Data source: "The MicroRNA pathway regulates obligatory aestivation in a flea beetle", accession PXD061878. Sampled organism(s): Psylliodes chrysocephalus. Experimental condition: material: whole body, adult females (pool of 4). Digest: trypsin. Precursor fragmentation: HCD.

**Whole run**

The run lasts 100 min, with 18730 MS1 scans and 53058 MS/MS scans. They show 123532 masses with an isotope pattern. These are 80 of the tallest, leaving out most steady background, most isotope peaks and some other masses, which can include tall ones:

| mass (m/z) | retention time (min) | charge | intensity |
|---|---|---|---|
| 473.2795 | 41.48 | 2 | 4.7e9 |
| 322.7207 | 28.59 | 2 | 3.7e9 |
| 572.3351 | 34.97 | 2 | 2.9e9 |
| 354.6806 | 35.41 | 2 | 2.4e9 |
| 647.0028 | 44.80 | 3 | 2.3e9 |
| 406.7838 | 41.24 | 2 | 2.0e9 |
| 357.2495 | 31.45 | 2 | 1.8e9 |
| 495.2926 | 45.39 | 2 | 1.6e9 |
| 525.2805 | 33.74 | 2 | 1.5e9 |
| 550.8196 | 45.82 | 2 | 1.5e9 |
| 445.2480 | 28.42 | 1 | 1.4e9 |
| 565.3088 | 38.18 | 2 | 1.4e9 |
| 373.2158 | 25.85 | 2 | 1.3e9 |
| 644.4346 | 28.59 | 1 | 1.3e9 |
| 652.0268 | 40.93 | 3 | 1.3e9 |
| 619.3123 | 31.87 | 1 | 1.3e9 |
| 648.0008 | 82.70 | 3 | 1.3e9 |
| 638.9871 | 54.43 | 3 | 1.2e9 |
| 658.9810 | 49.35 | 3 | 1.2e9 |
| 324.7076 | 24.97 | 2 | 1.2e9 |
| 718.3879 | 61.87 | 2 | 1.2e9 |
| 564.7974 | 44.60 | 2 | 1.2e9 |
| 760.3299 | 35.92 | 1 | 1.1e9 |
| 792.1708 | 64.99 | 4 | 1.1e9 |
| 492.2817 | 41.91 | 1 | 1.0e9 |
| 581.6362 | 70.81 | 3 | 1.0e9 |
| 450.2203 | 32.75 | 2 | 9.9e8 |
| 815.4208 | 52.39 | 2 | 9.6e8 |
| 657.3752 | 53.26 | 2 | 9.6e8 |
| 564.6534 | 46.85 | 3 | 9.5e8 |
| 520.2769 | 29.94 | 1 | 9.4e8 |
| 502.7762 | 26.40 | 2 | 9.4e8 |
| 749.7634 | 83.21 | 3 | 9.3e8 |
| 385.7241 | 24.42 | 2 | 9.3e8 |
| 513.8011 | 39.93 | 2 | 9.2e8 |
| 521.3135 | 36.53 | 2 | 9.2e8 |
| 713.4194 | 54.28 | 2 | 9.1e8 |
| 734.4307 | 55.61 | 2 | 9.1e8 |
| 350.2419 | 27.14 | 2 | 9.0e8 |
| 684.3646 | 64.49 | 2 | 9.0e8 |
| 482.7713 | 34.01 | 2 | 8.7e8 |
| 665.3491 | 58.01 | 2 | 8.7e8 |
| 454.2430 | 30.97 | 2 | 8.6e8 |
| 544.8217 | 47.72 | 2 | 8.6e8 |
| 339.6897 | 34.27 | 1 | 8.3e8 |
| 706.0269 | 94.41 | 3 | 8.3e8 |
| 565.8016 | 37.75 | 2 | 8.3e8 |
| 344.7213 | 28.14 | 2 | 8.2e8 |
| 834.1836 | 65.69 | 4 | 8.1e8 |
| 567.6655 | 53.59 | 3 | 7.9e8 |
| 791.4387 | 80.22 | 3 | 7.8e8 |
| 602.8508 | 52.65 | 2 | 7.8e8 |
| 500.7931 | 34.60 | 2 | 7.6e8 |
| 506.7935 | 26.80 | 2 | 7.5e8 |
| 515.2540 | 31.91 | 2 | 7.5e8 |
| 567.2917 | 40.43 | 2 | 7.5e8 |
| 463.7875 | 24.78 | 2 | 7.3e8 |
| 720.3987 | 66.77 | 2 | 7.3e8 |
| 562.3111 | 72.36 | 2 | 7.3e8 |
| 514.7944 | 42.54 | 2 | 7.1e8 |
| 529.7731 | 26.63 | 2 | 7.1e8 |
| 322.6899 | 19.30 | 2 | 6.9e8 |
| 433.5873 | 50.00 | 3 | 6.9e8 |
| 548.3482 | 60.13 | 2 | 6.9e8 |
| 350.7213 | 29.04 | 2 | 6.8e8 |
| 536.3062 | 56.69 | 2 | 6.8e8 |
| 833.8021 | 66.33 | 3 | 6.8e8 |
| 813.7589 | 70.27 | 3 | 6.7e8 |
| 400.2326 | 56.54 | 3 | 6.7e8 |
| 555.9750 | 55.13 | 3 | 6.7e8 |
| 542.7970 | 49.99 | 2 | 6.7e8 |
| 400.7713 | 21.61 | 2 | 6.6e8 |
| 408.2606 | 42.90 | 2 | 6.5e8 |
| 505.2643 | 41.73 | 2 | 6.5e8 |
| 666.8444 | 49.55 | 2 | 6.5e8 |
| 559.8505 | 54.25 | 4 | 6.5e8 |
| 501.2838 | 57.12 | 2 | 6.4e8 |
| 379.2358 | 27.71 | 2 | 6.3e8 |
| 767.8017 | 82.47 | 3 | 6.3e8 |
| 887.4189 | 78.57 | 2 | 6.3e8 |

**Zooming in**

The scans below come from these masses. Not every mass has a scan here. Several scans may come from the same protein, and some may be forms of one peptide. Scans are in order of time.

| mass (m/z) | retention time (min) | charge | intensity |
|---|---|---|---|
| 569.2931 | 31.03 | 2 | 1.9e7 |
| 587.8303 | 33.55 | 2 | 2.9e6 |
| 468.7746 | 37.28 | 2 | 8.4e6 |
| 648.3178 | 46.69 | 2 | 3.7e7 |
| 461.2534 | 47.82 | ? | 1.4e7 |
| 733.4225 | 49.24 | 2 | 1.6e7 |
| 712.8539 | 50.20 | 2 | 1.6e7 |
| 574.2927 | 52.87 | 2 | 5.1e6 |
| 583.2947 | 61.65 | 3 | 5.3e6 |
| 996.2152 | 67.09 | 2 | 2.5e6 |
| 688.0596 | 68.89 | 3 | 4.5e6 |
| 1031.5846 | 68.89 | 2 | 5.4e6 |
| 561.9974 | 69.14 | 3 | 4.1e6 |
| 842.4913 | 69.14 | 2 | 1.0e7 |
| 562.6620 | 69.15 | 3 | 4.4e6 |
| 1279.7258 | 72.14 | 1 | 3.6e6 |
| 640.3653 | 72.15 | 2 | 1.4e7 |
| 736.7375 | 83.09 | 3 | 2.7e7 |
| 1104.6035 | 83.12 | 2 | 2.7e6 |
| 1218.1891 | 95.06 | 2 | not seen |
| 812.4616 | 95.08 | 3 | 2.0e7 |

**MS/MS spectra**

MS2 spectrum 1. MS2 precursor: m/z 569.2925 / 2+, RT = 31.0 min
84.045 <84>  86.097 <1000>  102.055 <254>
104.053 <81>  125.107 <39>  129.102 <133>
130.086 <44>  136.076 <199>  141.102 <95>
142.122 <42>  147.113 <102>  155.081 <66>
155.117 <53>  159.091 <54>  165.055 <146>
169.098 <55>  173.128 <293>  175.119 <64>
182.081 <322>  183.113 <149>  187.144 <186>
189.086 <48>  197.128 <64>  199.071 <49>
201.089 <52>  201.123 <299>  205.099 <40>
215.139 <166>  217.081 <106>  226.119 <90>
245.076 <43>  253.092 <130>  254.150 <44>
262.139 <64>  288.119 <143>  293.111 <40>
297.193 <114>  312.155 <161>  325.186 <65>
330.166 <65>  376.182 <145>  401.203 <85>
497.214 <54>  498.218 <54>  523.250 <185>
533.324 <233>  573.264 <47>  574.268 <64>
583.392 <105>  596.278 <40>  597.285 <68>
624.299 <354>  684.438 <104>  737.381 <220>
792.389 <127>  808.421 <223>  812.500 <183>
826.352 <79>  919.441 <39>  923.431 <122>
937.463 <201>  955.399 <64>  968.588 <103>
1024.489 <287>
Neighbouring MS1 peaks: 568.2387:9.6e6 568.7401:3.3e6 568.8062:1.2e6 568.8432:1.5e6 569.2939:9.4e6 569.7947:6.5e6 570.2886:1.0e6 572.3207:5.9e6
Assignment: LSEALTFNDK (99%)
Source protein: Peptidase S1 domain-containing protein (PSYICH_LOCUS2147, A0A9P0CF34)
Fragment assignments:
- 84.05: imm(E-H2O)
- 86.10: imm(L/I)
- 102.06: imm(E)
- 129.10: y1-H2O
- 130.09: y1-NH3
- 147.11: y1
- 173.13: a2
- 183.11: b2-H2O
- 187.14: int. LT-CO
- 189.09: int. SE-CO
- 197.13: int. LT-H2O
- 199.07: int. SE-H2O
- 201.12: b2
- 215.14: int. LT
- 217.08: int. SE
- 262.14: y2
- 288.12: int. SEA
- 312.16: b3-H2O
- 330.17: b3
- 376.18: y3
- 401.20: b4
- 523.25: y4
- 624.30: y5
- 737.38: y6
- 808.42: y7
- 937.46: y8
- 1024.49: y9

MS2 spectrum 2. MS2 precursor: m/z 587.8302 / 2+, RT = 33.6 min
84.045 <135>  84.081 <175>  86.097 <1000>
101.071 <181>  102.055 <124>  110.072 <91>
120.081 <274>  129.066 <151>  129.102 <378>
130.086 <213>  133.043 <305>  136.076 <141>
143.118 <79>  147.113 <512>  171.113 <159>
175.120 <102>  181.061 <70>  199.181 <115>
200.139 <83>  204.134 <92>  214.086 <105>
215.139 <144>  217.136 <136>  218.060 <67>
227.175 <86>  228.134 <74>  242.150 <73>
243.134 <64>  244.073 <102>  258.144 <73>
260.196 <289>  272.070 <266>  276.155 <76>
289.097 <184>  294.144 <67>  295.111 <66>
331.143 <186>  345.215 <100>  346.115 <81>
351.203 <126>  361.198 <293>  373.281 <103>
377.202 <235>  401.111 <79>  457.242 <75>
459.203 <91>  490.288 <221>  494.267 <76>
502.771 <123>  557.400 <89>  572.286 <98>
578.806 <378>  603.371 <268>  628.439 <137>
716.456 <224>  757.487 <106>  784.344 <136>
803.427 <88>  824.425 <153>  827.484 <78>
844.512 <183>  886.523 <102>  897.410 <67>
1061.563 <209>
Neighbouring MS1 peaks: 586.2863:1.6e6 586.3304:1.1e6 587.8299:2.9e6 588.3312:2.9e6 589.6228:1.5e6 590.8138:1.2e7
Assignment: LGC[Carbamidomethyl]QIILTEK (99%)
Source protein: 2Fe-2S ferredoxin-type domain-containing protein (PSYICH_LOCUS7604, A0A9P0GDK6)
Fragment assignments:
- 84.05: imm(E-H2O)
- 84.08: imm(K-NH3)
- 86.10: imm(L/I)
- 101.07: imm(Q)
- 102.06: imm(E)
- 129.10: y1-H2O
- 130.09: y1-NH3
- 133.04: imm(C(cam))
- 143.12: a2
- 147.11: y1
- 171.11: b2
- 258.14: y2-H2O
- 276.16: y2
- 331.14: b3
- 346.12: int. GC[Carbamidomethyl]Q
- 377.20: y3
- 459.20: b4
- 490.29: y4
- 494.27: y8-NH3(2+)
- 502.77: y8(2+)
- 572.29: b5
- 603.37: y5
- 716.46: y6
- 827.48: y7-NH3
- 844.51: y7
- 1061.56: y9

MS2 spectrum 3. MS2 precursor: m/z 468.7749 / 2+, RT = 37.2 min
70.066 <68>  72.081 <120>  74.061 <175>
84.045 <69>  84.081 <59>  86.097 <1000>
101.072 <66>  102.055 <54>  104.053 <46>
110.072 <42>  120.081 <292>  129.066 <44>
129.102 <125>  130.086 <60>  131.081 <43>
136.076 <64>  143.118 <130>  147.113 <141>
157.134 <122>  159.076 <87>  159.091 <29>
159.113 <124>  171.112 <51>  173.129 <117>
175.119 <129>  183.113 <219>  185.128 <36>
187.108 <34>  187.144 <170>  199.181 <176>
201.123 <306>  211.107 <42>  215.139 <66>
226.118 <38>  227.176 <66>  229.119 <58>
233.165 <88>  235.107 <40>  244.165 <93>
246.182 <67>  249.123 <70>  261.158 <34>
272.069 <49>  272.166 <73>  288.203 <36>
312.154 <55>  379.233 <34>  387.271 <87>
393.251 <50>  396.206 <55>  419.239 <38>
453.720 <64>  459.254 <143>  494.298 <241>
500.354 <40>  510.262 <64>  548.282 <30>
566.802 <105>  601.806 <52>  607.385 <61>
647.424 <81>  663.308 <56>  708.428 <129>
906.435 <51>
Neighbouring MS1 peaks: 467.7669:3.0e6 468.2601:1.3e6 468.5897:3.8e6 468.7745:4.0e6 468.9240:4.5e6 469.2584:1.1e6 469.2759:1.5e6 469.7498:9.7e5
Assignment: EVTITFVK (98%)
Source protein: 2Fe-2S ferredoxin-type domain-containing protein (PSYICH_LOCUS7604, A0A9P0GDK6)
Fragment assignments:
- 72.08: imm(V)
- 74.06: imm(T)
- 84.05: imm(E-H2O)
- 84.08: imm(K-NH3)
- 86.10: imm(L/I)
- 102.06: a1
- 120.08: imm(F)
- 129.10: y1-H2O
- 130.09: y1-NH3
- 147.11: y1
- 187.14: int. TI-CO
- 201.12: a2
- 211.11: b2-H2O
- 215.14: int. TI
- 229.12: b2
- 246.18: y2
- 249.12: int. TF
- 312.15: b3-H2O
- 393.25: y3
- 494.30: y4
- 607.39: y5
- 708.43: y6

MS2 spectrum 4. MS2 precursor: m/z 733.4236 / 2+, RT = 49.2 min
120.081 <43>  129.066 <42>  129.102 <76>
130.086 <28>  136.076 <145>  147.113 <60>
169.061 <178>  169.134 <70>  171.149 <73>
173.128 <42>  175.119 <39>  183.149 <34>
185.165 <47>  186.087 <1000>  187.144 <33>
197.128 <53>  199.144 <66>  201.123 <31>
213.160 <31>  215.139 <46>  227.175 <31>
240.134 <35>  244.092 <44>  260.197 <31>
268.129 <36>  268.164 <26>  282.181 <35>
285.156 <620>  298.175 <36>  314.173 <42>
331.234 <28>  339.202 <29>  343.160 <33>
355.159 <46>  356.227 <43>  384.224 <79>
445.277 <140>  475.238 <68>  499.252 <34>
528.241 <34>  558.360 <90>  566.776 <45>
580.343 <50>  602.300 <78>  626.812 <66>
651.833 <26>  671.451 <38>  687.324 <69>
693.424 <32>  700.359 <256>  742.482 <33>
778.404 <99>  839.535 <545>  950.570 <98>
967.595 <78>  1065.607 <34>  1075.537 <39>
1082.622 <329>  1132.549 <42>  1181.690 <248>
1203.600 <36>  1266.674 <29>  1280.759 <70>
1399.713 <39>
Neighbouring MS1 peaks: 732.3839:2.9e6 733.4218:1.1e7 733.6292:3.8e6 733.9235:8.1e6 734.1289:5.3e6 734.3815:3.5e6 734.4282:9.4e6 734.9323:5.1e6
Assignment: GQVVDQPALINALK (99%)
Source protein: Glyoxylate reductase/hydroxypyruvate reductase (PSYICH_LOCUS36, A0A9P0CG54)
Fragment assignments:
- 129.10: y1-H2O
- 130.09: y1-NH3
- 147.11: y1
- 169.06: b2-NH3
- 171.15: int. VV-CO
- 186.09: b2
- 199.14: int. VV
- 227.18: int. LI
- 244.09: int. DQ
- 260.20: y2
- 268.13: b3-NH3
- 282.18: int. PAL
- 285.16: b3
- 314.17: int. VVD
- 331.23: y3
- 343.16: int. VDQ
- 356.23: a4
- 384.22: b4
- 445.28: y4
- 499.25: b5
- 558.36: y5
- 580.34: int. PALINA
- 671.45: y6
- 742.48: y7
- 839.54: y8
- 950.57: y9-NH3
- 967.60: y9
- 1082.62: y10
- 1181.69: y11
- 1280.76: y12

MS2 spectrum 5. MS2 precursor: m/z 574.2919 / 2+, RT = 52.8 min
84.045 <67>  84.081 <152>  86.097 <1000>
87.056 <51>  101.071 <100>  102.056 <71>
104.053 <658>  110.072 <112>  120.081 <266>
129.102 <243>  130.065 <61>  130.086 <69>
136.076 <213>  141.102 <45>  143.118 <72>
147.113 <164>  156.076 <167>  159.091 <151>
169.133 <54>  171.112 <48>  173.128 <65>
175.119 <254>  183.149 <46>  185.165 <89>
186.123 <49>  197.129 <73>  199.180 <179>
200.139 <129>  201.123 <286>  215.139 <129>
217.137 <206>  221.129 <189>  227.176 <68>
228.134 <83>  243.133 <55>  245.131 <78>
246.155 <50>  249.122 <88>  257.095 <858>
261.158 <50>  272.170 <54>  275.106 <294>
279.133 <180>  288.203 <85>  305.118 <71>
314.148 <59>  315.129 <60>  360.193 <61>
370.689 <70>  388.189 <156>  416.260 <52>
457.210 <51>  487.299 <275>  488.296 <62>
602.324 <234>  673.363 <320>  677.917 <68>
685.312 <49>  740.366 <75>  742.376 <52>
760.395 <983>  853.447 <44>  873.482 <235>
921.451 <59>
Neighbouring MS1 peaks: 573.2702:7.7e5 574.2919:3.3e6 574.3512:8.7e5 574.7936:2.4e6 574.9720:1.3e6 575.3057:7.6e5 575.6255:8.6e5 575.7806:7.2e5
Assignment: [Acetyl]-TMLSADAQIR (99%)
Source protein: Uncharacterized protein (PSYICH_LOCUS10326, A0A9P0D3S1)
Fragment assignments:
- 84.05: imm(Q-NH3)
- 86.10: imm(L/I)
- 101.07: imm(Q)
- 104.05: imm(M)
- 173.13: int. LS-CO
- 175.12: y1
- 201.12: int. LS
- 217.14: int. ML-CO
- 245.13: int. ML
- 257.10: b2-H2O
- 275.11: b2
- 288.20: y2
- 315.13: int. DAQ
- 360.19: a3
- 388.19: b3
- 416.26: y3
- 457.21: b4-H2O
- 487.30: y4
- 602.32: y5
- 673.36: y6
- 760.40: y7
- 873.48: y8

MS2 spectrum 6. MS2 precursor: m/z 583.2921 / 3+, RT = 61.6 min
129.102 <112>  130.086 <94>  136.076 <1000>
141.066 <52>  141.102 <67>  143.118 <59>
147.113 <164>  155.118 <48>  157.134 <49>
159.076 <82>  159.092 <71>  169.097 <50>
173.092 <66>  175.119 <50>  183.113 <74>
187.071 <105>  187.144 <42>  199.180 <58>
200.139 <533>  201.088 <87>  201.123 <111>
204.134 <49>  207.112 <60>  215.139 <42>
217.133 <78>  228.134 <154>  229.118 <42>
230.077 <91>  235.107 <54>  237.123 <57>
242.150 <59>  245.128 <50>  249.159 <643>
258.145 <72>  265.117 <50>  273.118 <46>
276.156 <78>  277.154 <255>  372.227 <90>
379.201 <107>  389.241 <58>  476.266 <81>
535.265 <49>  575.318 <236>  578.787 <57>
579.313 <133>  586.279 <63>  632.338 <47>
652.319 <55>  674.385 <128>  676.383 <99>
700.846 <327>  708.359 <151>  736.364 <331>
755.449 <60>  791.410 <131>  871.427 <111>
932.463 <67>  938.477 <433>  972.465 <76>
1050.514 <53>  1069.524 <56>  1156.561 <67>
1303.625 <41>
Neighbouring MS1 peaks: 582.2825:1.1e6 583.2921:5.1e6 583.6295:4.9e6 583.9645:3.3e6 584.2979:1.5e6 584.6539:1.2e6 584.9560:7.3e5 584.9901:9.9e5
Assignment: YLAPFSHDLEWLEK (99%)
Source protein: Partial AB-hydrolase lipase domain-containing protein (PSYICH_LOCUS4970, A0A9P0CQ63)
Fragment assignments:
- 129.10: y1-H2O
- 130.09: y1-NH3
- 136.08: imm(Y)
- 141.10: int. AP-CO
- 147.11: y1
- 159.09: imm(W)
- 169.10: int. AP
- 201.12: int. DL-CO
- 207.11: int. FS-CO
- 217.13: int. PF-CO
- 229.12: int. DL
- 235.11: int. FS
- 245.13: int. PF
- 249.16: a2
- 258.15: y2-H2O
- 276.16: y2
- 277.15: b2
- 389.24: y3
- 535.27: y8(2+)
- 575.32: y4
- 578.79: y9(2+)
- 652.32: y10(2+)
- 700.85: y11(2+)
- 736.36: y12(2+)
- 932.46: y7
- 1069.52: y8
- 1156.56: y9
- 1303.63: y10

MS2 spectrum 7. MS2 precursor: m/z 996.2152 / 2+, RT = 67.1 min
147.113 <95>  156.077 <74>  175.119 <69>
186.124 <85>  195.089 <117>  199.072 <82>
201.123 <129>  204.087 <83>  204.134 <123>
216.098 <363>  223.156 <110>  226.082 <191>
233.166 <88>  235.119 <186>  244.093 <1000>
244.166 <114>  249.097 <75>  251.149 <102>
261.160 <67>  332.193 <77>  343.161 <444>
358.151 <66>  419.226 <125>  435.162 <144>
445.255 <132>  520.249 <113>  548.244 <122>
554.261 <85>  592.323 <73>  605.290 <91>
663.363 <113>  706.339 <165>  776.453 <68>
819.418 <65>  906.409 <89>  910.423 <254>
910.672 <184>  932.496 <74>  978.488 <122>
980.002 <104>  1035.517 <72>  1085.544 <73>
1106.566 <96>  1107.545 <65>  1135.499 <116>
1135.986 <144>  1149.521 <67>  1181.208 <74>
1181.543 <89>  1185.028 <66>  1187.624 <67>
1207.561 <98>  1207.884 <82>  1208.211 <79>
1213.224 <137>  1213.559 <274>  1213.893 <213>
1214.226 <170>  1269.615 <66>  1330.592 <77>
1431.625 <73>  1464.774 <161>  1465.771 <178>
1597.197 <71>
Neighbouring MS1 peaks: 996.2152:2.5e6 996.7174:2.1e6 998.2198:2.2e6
Assignment: not identified

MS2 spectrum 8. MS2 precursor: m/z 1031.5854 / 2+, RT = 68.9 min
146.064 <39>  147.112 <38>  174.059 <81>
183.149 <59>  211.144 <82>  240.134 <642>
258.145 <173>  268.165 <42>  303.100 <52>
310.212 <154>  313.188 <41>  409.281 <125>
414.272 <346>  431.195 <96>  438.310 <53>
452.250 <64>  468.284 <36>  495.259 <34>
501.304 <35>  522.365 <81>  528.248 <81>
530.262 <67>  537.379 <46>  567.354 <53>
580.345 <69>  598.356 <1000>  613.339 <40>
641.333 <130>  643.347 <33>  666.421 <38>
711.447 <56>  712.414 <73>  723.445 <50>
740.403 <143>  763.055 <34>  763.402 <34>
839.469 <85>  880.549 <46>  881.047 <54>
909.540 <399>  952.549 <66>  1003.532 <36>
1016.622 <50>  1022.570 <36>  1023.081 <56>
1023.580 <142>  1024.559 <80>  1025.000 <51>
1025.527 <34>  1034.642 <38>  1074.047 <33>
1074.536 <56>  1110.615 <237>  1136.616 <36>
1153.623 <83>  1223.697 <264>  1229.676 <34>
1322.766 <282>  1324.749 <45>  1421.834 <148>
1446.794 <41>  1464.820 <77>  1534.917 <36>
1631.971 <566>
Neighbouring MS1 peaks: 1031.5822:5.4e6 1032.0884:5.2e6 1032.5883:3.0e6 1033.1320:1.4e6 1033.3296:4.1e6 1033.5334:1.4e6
Assignment: [Acetyl]-MEKPIVVLSNPTIPSPGIK (99%)
Source protein: Glyoxylate reductase/hydroxypyruvate reductase (PSYICH_LOCUS36, A0A9P0CG54)
Fragment assignments:
- 146.06: a1
- 147.11: y1
- 174.06: b1
- 183.15: int. PI-CO
- 211.14: int. PI
- 240.13: int. EK-H2O
- 258.15: int. EK
- 268.17: int. PGI
- 303.10: b2
- 310.21: int. PIV
- 409.28: int. PIVV
- 414.27: y4
- 431.20: b3
- 438.31: int. KPIV
- 452.25: int. PSPGI
- 468.28: int. EKPI
- 501.30: y5
- 522.37: int. PIVVL
- 528.25: b4
- 580.35: y6-H2O
- 598.36: y6
- 613.34: a5
- 641.33: b5
- 711.45: y7
- 740.40: b6
- 839.47: b7
- 909.54: y9
- 952.55: b8
- 1022.57: p-H2O(2+)
- 1023.08: p-NH3(2+)
- 1023.58: y10
- 1110.62: y11
- 1153.62: b10
- 1223.70: y12
- 1322.77: y13
- 1421.83: y14
- 1446.79: b13-H2O
- 1464.82: b13
- 1534.92: y15
- 1631.97: y16

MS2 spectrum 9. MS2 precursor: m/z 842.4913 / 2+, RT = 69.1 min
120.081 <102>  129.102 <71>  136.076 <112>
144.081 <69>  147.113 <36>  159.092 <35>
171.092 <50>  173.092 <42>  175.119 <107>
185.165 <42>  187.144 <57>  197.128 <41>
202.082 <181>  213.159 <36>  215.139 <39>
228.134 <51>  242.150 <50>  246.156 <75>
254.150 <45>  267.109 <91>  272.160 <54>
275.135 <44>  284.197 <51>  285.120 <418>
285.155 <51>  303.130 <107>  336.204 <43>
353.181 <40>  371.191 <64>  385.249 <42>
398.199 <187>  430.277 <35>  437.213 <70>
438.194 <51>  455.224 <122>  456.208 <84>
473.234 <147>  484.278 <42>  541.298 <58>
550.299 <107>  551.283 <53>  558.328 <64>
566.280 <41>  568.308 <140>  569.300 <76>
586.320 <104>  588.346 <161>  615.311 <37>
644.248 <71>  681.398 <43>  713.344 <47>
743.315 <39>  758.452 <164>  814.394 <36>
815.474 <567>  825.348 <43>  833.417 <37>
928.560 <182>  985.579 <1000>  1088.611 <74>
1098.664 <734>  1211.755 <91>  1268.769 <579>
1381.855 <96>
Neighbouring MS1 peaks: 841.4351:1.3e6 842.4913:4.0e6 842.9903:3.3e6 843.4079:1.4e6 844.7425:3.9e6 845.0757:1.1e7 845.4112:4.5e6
Assignment: NSTIGIIGLGGIGTAIAR (99%)
Source protein: Glyoxylate reductase/hydroxypyruvate reductase (PSYICH_LOCUS36, A0A9P0CG54)
Fragment assignments:
- 173.09: int. TA
- 175.12: y1
- 187.14: int. TI-CO
- 197.13: int. TI-H2O
- 202.08: b2
- 215.14: int. TI
- 228.13: int. GLG
- 246.16: y2
- 254.15: int. TIG-H2O
- 272.16: int. TIG
- 275.14: a3
- 284.20: int. IGI
- 285.12: b3-H2O
- 285.16: int. GLGG
- 303.13: b3
- 398.20: b4-H2O
- 430.28: y4
- 455.22: b5-H2O
- 456.21: b5-NH3
- 473.23: b5
- 558.33: a6
- 568.31: b6-H2O
- 586.32: b6
- 588.35: y6
- 681.40: b7-H2O
- 758.45: y8
- 815.47: y9
- 928.56: y10
- 985.58: y11
- 1098.66: y12
- 1211.76: y13
- 1268.77: y14
- 1381.86: y15

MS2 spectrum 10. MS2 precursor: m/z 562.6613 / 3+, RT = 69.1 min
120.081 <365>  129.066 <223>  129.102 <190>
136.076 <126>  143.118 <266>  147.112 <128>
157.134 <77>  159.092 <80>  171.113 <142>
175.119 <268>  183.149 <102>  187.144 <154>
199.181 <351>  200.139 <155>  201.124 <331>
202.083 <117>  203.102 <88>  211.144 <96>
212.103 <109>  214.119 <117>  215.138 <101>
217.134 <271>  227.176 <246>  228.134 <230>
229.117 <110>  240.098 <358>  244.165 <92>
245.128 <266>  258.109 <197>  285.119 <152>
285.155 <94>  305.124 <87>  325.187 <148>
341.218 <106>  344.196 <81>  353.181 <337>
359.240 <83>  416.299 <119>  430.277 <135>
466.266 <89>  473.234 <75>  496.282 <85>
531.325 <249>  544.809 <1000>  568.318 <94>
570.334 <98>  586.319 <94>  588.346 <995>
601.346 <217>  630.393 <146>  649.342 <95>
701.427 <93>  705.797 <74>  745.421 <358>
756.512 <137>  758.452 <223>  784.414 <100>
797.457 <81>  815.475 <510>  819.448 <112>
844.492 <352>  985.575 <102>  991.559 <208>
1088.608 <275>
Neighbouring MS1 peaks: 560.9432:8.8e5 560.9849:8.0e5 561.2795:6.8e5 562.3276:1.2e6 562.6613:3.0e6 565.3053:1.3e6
Assignment: NSTIGIIGLGGIGTAIAR at M+2 (90%)
Source protein: Glyoxylate reductase/hydroxypyruvate reductase (PSYICH_LOCUS36, A0A9P0CG54)
Fragment assignments:
- 175.12: y1
- 202.08: b2
- 228.13: int. GLG
- 285.12: b3-H2O
- 285.16: int. GLGG
- 341.22: int. GIIG
- 359.24: y3
- 430.28: y4
- 473.23: b5
- 531.33: y5
- 570.33: y6-H2O
- 586.32: b6
- 588.35: y6
- 701.43: y7
- 758.45: y8
- 797.46: y9-H2O
- 815.48: y9
- 985.58: y11

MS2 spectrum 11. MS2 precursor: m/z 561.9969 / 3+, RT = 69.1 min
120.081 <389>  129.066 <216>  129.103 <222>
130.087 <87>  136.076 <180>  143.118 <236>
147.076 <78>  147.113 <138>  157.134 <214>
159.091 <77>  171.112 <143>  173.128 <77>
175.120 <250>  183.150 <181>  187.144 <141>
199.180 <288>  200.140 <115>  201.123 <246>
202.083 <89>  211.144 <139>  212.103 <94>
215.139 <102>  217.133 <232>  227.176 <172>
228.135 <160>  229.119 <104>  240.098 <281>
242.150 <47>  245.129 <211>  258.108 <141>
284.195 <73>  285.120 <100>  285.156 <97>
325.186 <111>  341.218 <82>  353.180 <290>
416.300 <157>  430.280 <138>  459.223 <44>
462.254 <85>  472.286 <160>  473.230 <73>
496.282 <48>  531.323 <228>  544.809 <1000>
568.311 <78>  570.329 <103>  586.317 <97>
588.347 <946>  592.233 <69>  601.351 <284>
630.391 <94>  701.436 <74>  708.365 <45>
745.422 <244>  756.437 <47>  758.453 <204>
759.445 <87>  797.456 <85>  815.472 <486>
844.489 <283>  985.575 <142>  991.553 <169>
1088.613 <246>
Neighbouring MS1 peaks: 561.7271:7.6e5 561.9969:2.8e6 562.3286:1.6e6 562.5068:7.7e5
The same neutral mass as scan 9, in a different charge state and at about the same time. Shared peaks include scan 9's b5, b6, y1, y4, y6, y8, y9 and y11.
Assignment: NSTIGIIGLGGIGTAIAR (99%)
Source protein: Glyoxylate reductase/hydroxypyruvate reductase (PSYICH_LOCUS36, A0A9P0CG54)
Fragment assignments:
- 175.12: y1
- 202.08: b2
- 228.14: int. GLG
- 284.20: int. IGI
- 285.12: b3-H2O
- 285.16: int. GLGG
- 341.22: int. GIIG
- 430.28: y4
- 473.23: b5
- 531.32: y5
- 568.31: b6-H2O
- 570.33: y6-H2O
- 586.32: b6
- 588.35: y6
- 701.44: y7
- 756.44: b8
- 758.45: y8
- 797.46: y9-H2O
- 815.47: y9
- 985.58: y11

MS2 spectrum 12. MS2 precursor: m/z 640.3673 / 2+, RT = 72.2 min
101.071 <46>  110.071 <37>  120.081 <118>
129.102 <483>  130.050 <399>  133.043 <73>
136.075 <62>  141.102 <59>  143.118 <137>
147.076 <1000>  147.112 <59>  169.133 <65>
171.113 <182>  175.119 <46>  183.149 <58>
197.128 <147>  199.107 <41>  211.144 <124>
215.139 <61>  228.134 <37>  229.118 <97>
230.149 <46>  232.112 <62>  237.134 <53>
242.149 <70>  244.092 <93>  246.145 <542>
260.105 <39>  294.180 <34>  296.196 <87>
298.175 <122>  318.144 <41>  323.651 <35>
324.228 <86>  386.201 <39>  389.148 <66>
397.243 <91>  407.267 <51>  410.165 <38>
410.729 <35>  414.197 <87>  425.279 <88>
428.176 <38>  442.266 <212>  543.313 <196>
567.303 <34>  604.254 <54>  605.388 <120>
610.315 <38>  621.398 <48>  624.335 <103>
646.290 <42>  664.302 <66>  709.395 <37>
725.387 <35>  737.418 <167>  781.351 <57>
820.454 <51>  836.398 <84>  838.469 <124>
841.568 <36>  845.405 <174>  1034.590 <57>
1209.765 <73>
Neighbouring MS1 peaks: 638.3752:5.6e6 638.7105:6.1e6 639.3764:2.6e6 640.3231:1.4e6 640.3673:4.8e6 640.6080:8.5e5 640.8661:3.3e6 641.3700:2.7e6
Assignment: GLAGDPLITPVVQ (99%)
Source protein: Glyoxylate reductase/hydroxypyruvate reductase (PSYICH_LOCUS36, A0A9P0CG54)
Fragment assignments:
- 101.07: imm(Q)
- 130.05: y1-NH3
- 143.12: a2
- 147.08: y1
- 169.13: int. PV-CO
- 171.11: b2
- 183.15: int. PL-CO
- 197.13: int. PV
- 199.11: int. TP
- 211.14: int. PL
- 215.14: int. IT
- 228.13: y2-H2O
- 229.12: y2-NH3
- 242.15: b3
- 244.09: int. AGD
- 246.15: y2
- 296.20: int. PVV
- 298.18: int. TPV
- 324.23: int. PLI
- 386.20: a5
- 397.24: int. TPVV
- 414.20: b5
- 425.28: int. PLIT
- 442.27: y4
- 543.31: y5
- 621.40: int. PLITPV
- 624.34: b7
- 737.42: b8
- 820.45: b9-H2O
- 838.47: b9
- 1034.59: b11

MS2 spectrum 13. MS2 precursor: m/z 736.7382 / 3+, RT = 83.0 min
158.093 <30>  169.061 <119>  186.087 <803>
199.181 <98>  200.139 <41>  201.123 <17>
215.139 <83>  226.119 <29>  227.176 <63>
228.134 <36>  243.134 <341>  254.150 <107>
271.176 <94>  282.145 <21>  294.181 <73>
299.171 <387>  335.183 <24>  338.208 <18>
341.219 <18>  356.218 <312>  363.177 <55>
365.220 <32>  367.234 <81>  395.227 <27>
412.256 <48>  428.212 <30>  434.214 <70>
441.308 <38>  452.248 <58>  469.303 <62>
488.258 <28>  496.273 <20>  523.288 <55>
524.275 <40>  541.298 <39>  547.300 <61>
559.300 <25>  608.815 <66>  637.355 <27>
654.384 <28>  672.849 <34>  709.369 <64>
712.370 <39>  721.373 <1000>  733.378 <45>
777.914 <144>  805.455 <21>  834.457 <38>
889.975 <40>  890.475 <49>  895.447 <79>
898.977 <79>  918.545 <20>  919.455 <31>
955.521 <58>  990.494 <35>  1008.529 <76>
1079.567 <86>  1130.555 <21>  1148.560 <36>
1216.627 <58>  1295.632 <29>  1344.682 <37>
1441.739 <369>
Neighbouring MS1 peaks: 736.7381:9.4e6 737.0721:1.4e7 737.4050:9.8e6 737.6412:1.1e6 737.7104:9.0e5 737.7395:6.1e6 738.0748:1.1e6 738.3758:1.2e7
Assignment: ANILELIPGAHALWWASAFK (99%)
Source protein: Glyoxylate reductase/hydroxypyruvate reductase (PSYICH_LOCUS36, A0A9P0CG54)
Fragment assignments:
- 158.09: a2
- 169.06: b2-NH3
- 186.09: b2
- 199.18: int. IL-CO
- 200.14: int. NI-CO
- 215.14: int. LE-CO
- 226.12: int. PGA
- 227.18: int. IL
- 228.13: int. NI
- 243.13: int. LE
- 271.18: a3
- 282.15: b3-NH3
- 294.18: y2
- 299.17: b3
- 338.21: int. ILE-H2O
- 341.22: int. NIL
- 356.22: int. ILE
- 363.18: int. PGAH
- 365.22: y3
- 395.23: b4-NH3
- 412.26: b4
- 434.21: int. PGAHA
- 452.25: y4
- 469.30: int. ILEL
- 523.29: y5
- 524.28: b5-NH3
- 541.30: b5
- 547.30: int. PGAHAL
- 608.82: y10(2+)
- 637.36: b6-NH3
- 654.38: b6
- 672.85: y12(2+)
- 709.37: y6
- 712.37: y13-H2O(2+)
- 721.37: y13(2+)
- 777.91: y14(2+)
- 834.46: y15(2+)
- 889.98: y16-H2O(2+)
- 890.48: y16-H2O(2+) 13C
- 895.45: y7
- 898.98: y16(2+)
- 955.52: y17(2+)
- 1008.53: y8
- 1079.57: y9
- 1216.63: y10
- 1344.68: y12
- 1441.74: y13

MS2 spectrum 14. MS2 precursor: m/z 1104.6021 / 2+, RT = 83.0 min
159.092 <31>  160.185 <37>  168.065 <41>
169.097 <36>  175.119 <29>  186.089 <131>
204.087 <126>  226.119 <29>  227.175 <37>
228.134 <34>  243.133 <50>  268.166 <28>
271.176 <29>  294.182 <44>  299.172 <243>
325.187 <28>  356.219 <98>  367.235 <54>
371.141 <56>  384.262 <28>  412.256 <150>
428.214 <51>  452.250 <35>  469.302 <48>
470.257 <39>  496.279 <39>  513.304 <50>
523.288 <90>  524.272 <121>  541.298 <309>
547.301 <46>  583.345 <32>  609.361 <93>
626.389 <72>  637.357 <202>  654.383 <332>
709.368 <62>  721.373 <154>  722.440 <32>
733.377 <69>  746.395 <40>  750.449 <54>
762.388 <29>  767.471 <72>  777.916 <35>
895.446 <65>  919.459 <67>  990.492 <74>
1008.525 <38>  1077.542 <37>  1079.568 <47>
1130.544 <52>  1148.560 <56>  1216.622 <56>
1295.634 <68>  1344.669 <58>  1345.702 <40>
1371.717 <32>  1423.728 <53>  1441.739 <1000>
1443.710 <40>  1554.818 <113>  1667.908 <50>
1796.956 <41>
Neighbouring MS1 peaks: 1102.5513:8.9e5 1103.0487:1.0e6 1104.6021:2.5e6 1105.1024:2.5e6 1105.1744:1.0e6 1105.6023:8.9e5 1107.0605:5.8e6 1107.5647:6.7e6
The same neutral mass as scan 13, in a different charge state and at about the same time. Shared peaks include that scan's y6, y7, y8, y9, y10, y13, y13(2+) and y14(2+).
Assignment: ANILELIPGAHALWWASAFK (99%)
Source protein: Glyoxylate reductase/hydroxypyruvate reductase (PSYICH_LOCUS36, A0A9P0CG54)
Fragment assignments:
- 159.09: imm(W)
- 186.09: b2
- 226.12: int. PGA
- 227.18: int. IL
- 228.13: int. NI
- 243.13: int. LE
- 268.17: int. IPG
- 271.18: a3
- 294.18: y2
- 299.17: b3
- 356.22: int. ILE
- 384.26: a4
- 412.26: b4
- 452.25: y4
- 469.30: int. ILEL
- 513.30: a5
- 523.29: y5
- 524.27: b5-NH3
- 541.30: b5
- 547.30: int. PGAHAL
- 626.39: a6
- 637.36: b6-NH3
- 654.38: b6
- 709.37: y6
- 721.37: y13(2+)
- 767.47: b7
- 777.92: y14(2+)
- 895.45: y7
- 1008.53: y8
- 1079.57: y9
- 1216.62: y10
- 1423.73: y13-H2O
- 1441.74: y13
- 1554.82: y14
- 1667.91: y15
- 1796.96: y16

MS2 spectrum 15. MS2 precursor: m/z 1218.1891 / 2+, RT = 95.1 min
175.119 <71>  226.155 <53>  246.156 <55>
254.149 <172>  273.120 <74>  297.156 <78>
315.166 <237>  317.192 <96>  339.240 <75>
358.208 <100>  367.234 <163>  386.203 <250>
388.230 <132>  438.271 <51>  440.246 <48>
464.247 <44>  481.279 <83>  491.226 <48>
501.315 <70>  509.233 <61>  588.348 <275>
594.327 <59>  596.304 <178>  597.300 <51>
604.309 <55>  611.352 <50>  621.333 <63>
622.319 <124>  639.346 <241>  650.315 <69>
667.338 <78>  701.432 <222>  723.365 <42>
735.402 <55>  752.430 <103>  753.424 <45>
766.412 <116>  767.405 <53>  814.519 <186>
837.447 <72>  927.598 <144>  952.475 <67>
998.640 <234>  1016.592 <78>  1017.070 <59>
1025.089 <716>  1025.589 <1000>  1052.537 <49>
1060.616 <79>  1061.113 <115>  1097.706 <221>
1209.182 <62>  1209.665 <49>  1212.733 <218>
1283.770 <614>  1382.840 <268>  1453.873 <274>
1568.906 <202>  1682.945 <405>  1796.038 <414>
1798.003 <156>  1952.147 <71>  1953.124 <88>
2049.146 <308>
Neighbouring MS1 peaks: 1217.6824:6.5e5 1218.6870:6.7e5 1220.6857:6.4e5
Assignment: LSNAPGVLNDAVADVALLLSLAAAR at M+1 (99%)
Source protein: Glyoxylate reductase/hydroxypyruvate reductase (PSYICH_LOCUS36, A0A9P0CG54)
Fragment assignments:
- 175.12: y1
- 246.16: y2
- 254.15: int. PGV
- 273.12: int. SNA
- 297.16: b3-H2O
- 315.17: b3
- 317.19: y3
- 358.21: a4
- 367.23: int. PGVL
- 386.20: b4
- 388.23: y4
- 481.28: int. PGVLN
- 501.32: y5
- 588.35: y6
- 596.30: int. PGVLND
- 611.35: a7
- 621.33: b7-H2O
- 622.32: b7-NH3
- 639.35: b7
- 701.43: y7
- 735.40: b8-NH3
- 752.43: b8
- 814.52: y8
- 927.60: y9
- 998.64: y10
- 1025.09: y21(2+)
- 1025.59: y21(2+) 13C
- 1052.54: b11
- 1060.62: y22(2+)
- 1061.11: y22(2+) 13C
- 1097.71: y11
- 1209.18: p-NH3(2+)
- 1212.73: y12
- 1283.77: y13
- 1382.84: y14
- 1453.87: y15
- 1568.91: y16
- 1682.95: y17
- 1796.04: y18

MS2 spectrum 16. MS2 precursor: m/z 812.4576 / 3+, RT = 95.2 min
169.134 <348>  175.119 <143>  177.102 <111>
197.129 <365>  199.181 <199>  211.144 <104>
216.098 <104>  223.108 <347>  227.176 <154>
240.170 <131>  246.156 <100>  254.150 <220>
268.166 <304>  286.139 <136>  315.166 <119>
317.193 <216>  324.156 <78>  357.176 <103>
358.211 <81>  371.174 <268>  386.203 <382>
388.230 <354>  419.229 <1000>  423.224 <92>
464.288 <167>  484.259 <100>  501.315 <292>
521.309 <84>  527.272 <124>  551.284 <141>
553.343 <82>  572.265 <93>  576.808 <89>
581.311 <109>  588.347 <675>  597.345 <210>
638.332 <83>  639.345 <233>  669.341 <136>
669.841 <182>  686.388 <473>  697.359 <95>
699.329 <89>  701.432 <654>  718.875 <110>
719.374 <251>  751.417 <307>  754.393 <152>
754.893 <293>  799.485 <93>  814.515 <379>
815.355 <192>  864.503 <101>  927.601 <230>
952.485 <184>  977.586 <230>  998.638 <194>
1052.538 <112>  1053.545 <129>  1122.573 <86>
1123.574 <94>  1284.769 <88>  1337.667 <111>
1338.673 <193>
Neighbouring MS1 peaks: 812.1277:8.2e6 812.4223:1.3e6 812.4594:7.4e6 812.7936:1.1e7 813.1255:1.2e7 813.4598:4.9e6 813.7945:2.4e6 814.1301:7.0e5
Assignment: LSNAPGVLNDAVADVALLLSLAAAR at M+1 (98%)
Source protein: Glyoxylate reductase/hydroxypyruvate reductase (PSYICH_LOCUS36, A0A9P0CG54)
Fragment assignments:
- 175.12: y1
- 246.16: y2
- 254.15: int. PGV
- 286.14: int. DAV
- 315.17: b3
- 317.19: y3
- 357.18: int. DAVA
- 358.21: a4
- 386.20: b4
- 388.23: y4
- 501.32: y5
- 588.35: y6
- 639.35: b7
- 701.43: y7
- 814.52: y8
- 927.60: y9
- 998.64: y10
- 1052.54: b11
- 1053.55: b11 13C
- 1337.67: b14
- 1338.67: b14 13C

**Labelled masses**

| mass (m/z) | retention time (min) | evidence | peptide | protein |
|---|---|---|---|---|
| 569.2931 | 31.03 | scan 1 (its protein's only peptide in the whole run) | LSEALTFNDK | Peptidase S1 domain-containing protein (A0A9P0CF34) (rests on one peptide) |
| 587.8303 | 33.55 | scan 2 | LGC[Carbamidomethyl]QIILTEK | 2Fe-2S ferredoxin-type domain-containing protein (A0A9P0GDK6) |
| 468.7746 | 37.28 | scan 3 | EVTITFVK | 2Fe-2S ferredoxin-type domain-containing protein (A0A9P0GDK6) |
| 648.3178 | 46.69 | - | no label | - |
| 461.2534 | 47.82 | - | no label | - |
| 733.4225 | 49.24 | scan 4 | GQVVDQPALINALK | Glyoxylate reductase/hydroxypyruvate reductase (A0A9P0CG54) |
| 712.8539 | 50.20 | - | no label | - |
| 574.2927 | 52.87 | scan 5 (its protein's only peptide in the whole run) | [Acetyl]-TMLSADAQIR | Uncharacterized protein (A0A9P0D3S1) (rests on one peptide) |
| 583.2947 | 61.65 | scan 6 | YLAPFSHDLEWLEK | Partial AB-hydrolase lipase domain-containing protein (A0A9P0CQ63) |
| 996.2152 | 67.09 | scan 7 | no label | - |
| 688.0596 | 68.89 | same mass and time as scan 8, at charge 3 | [Acetyl]-MEKPIVVLSNPTIPSPGIK | Glyoxylate reductase/hydroxypyruvate reductase (A0A9P0CG54) |
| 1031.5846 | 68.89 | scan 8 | [Acetyl]-MEKPIVVLSNPTIPSPGIK | Glyoxylate reductase/hydroxypyruvate reductase (A0A9P0CG54) |
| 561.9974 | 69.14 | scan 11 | NSTIGIIGLGGIGTAIAR | Glyoxylate reductase/hydroxypyruvate reductase (A0A9P0CG54) |
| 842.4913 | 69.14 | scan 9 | NSTIGIIGLGGIGTAIAR | Glyoxylate reductase/hydroxypyruvate reductase (A0A9P0CG54) |
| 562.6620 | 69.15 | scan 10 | NSTIGIIGLGGIGTAIAR at M+2 | Glyoxylate reductase/hydroxypyruvate reductase (A0A9P0CG54) |
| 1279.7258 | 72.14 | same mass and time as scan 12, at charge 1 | GLAGDPLITPVVQ | Glyoxylate reductase/hydroxypyruvate reductase (A0A9P0CG54) |
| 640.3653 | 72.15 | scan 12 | GLAGDPLITPVVQ | Glyoxylate reductase/hydroxypyruvate reductase (A0A9P0CG54) |
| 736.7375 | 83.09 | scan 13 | ANILELIPGAHALWWASAFK | Glyoxylate reductase/hydroxypyruvate reductase (A0A9P0CG54) |
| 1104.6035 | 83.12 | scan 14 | ANILELIPGAHALWWASAFK | Glyoxylate reductase/hydroxypyruvate reductase (A0A9P0CG54) |
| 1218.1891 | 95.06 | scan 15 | LSNAPGVLNDAVADVALLLSLAAAR at M+1 | Glyoxylate reductase/hydroxypyruvate reductase (A0A9P0CG54) |
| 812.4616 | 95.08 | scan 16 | LSNAPGVLNDAVADVALLLSLAAAR at M+1 | Glyoxylate reductase/hydroxypyruvate reductase (A0A9P0CG54) |

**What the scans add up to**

- Scans 2 and 3: 2 peptides of 2Fe-2S ferredoxin-type domain-containing protein (PSYICH_LOCUS7604, A0A9P0GDK6). These scans cover residues 40-47 and 125-134 of its 151 residues.
- Scans 4, 8, 9, 10, 11, 12, 13, 14, 15 and 16: 6 peptides of Glyoxylate reductase/hydroxypyruvate reductase (PSYICH_LOCUS36, A0A9P0CG54). These scans cover residues 1-19, 37-56, 94-118, 147-164, 239-252 and 309-321 of its 321 residues.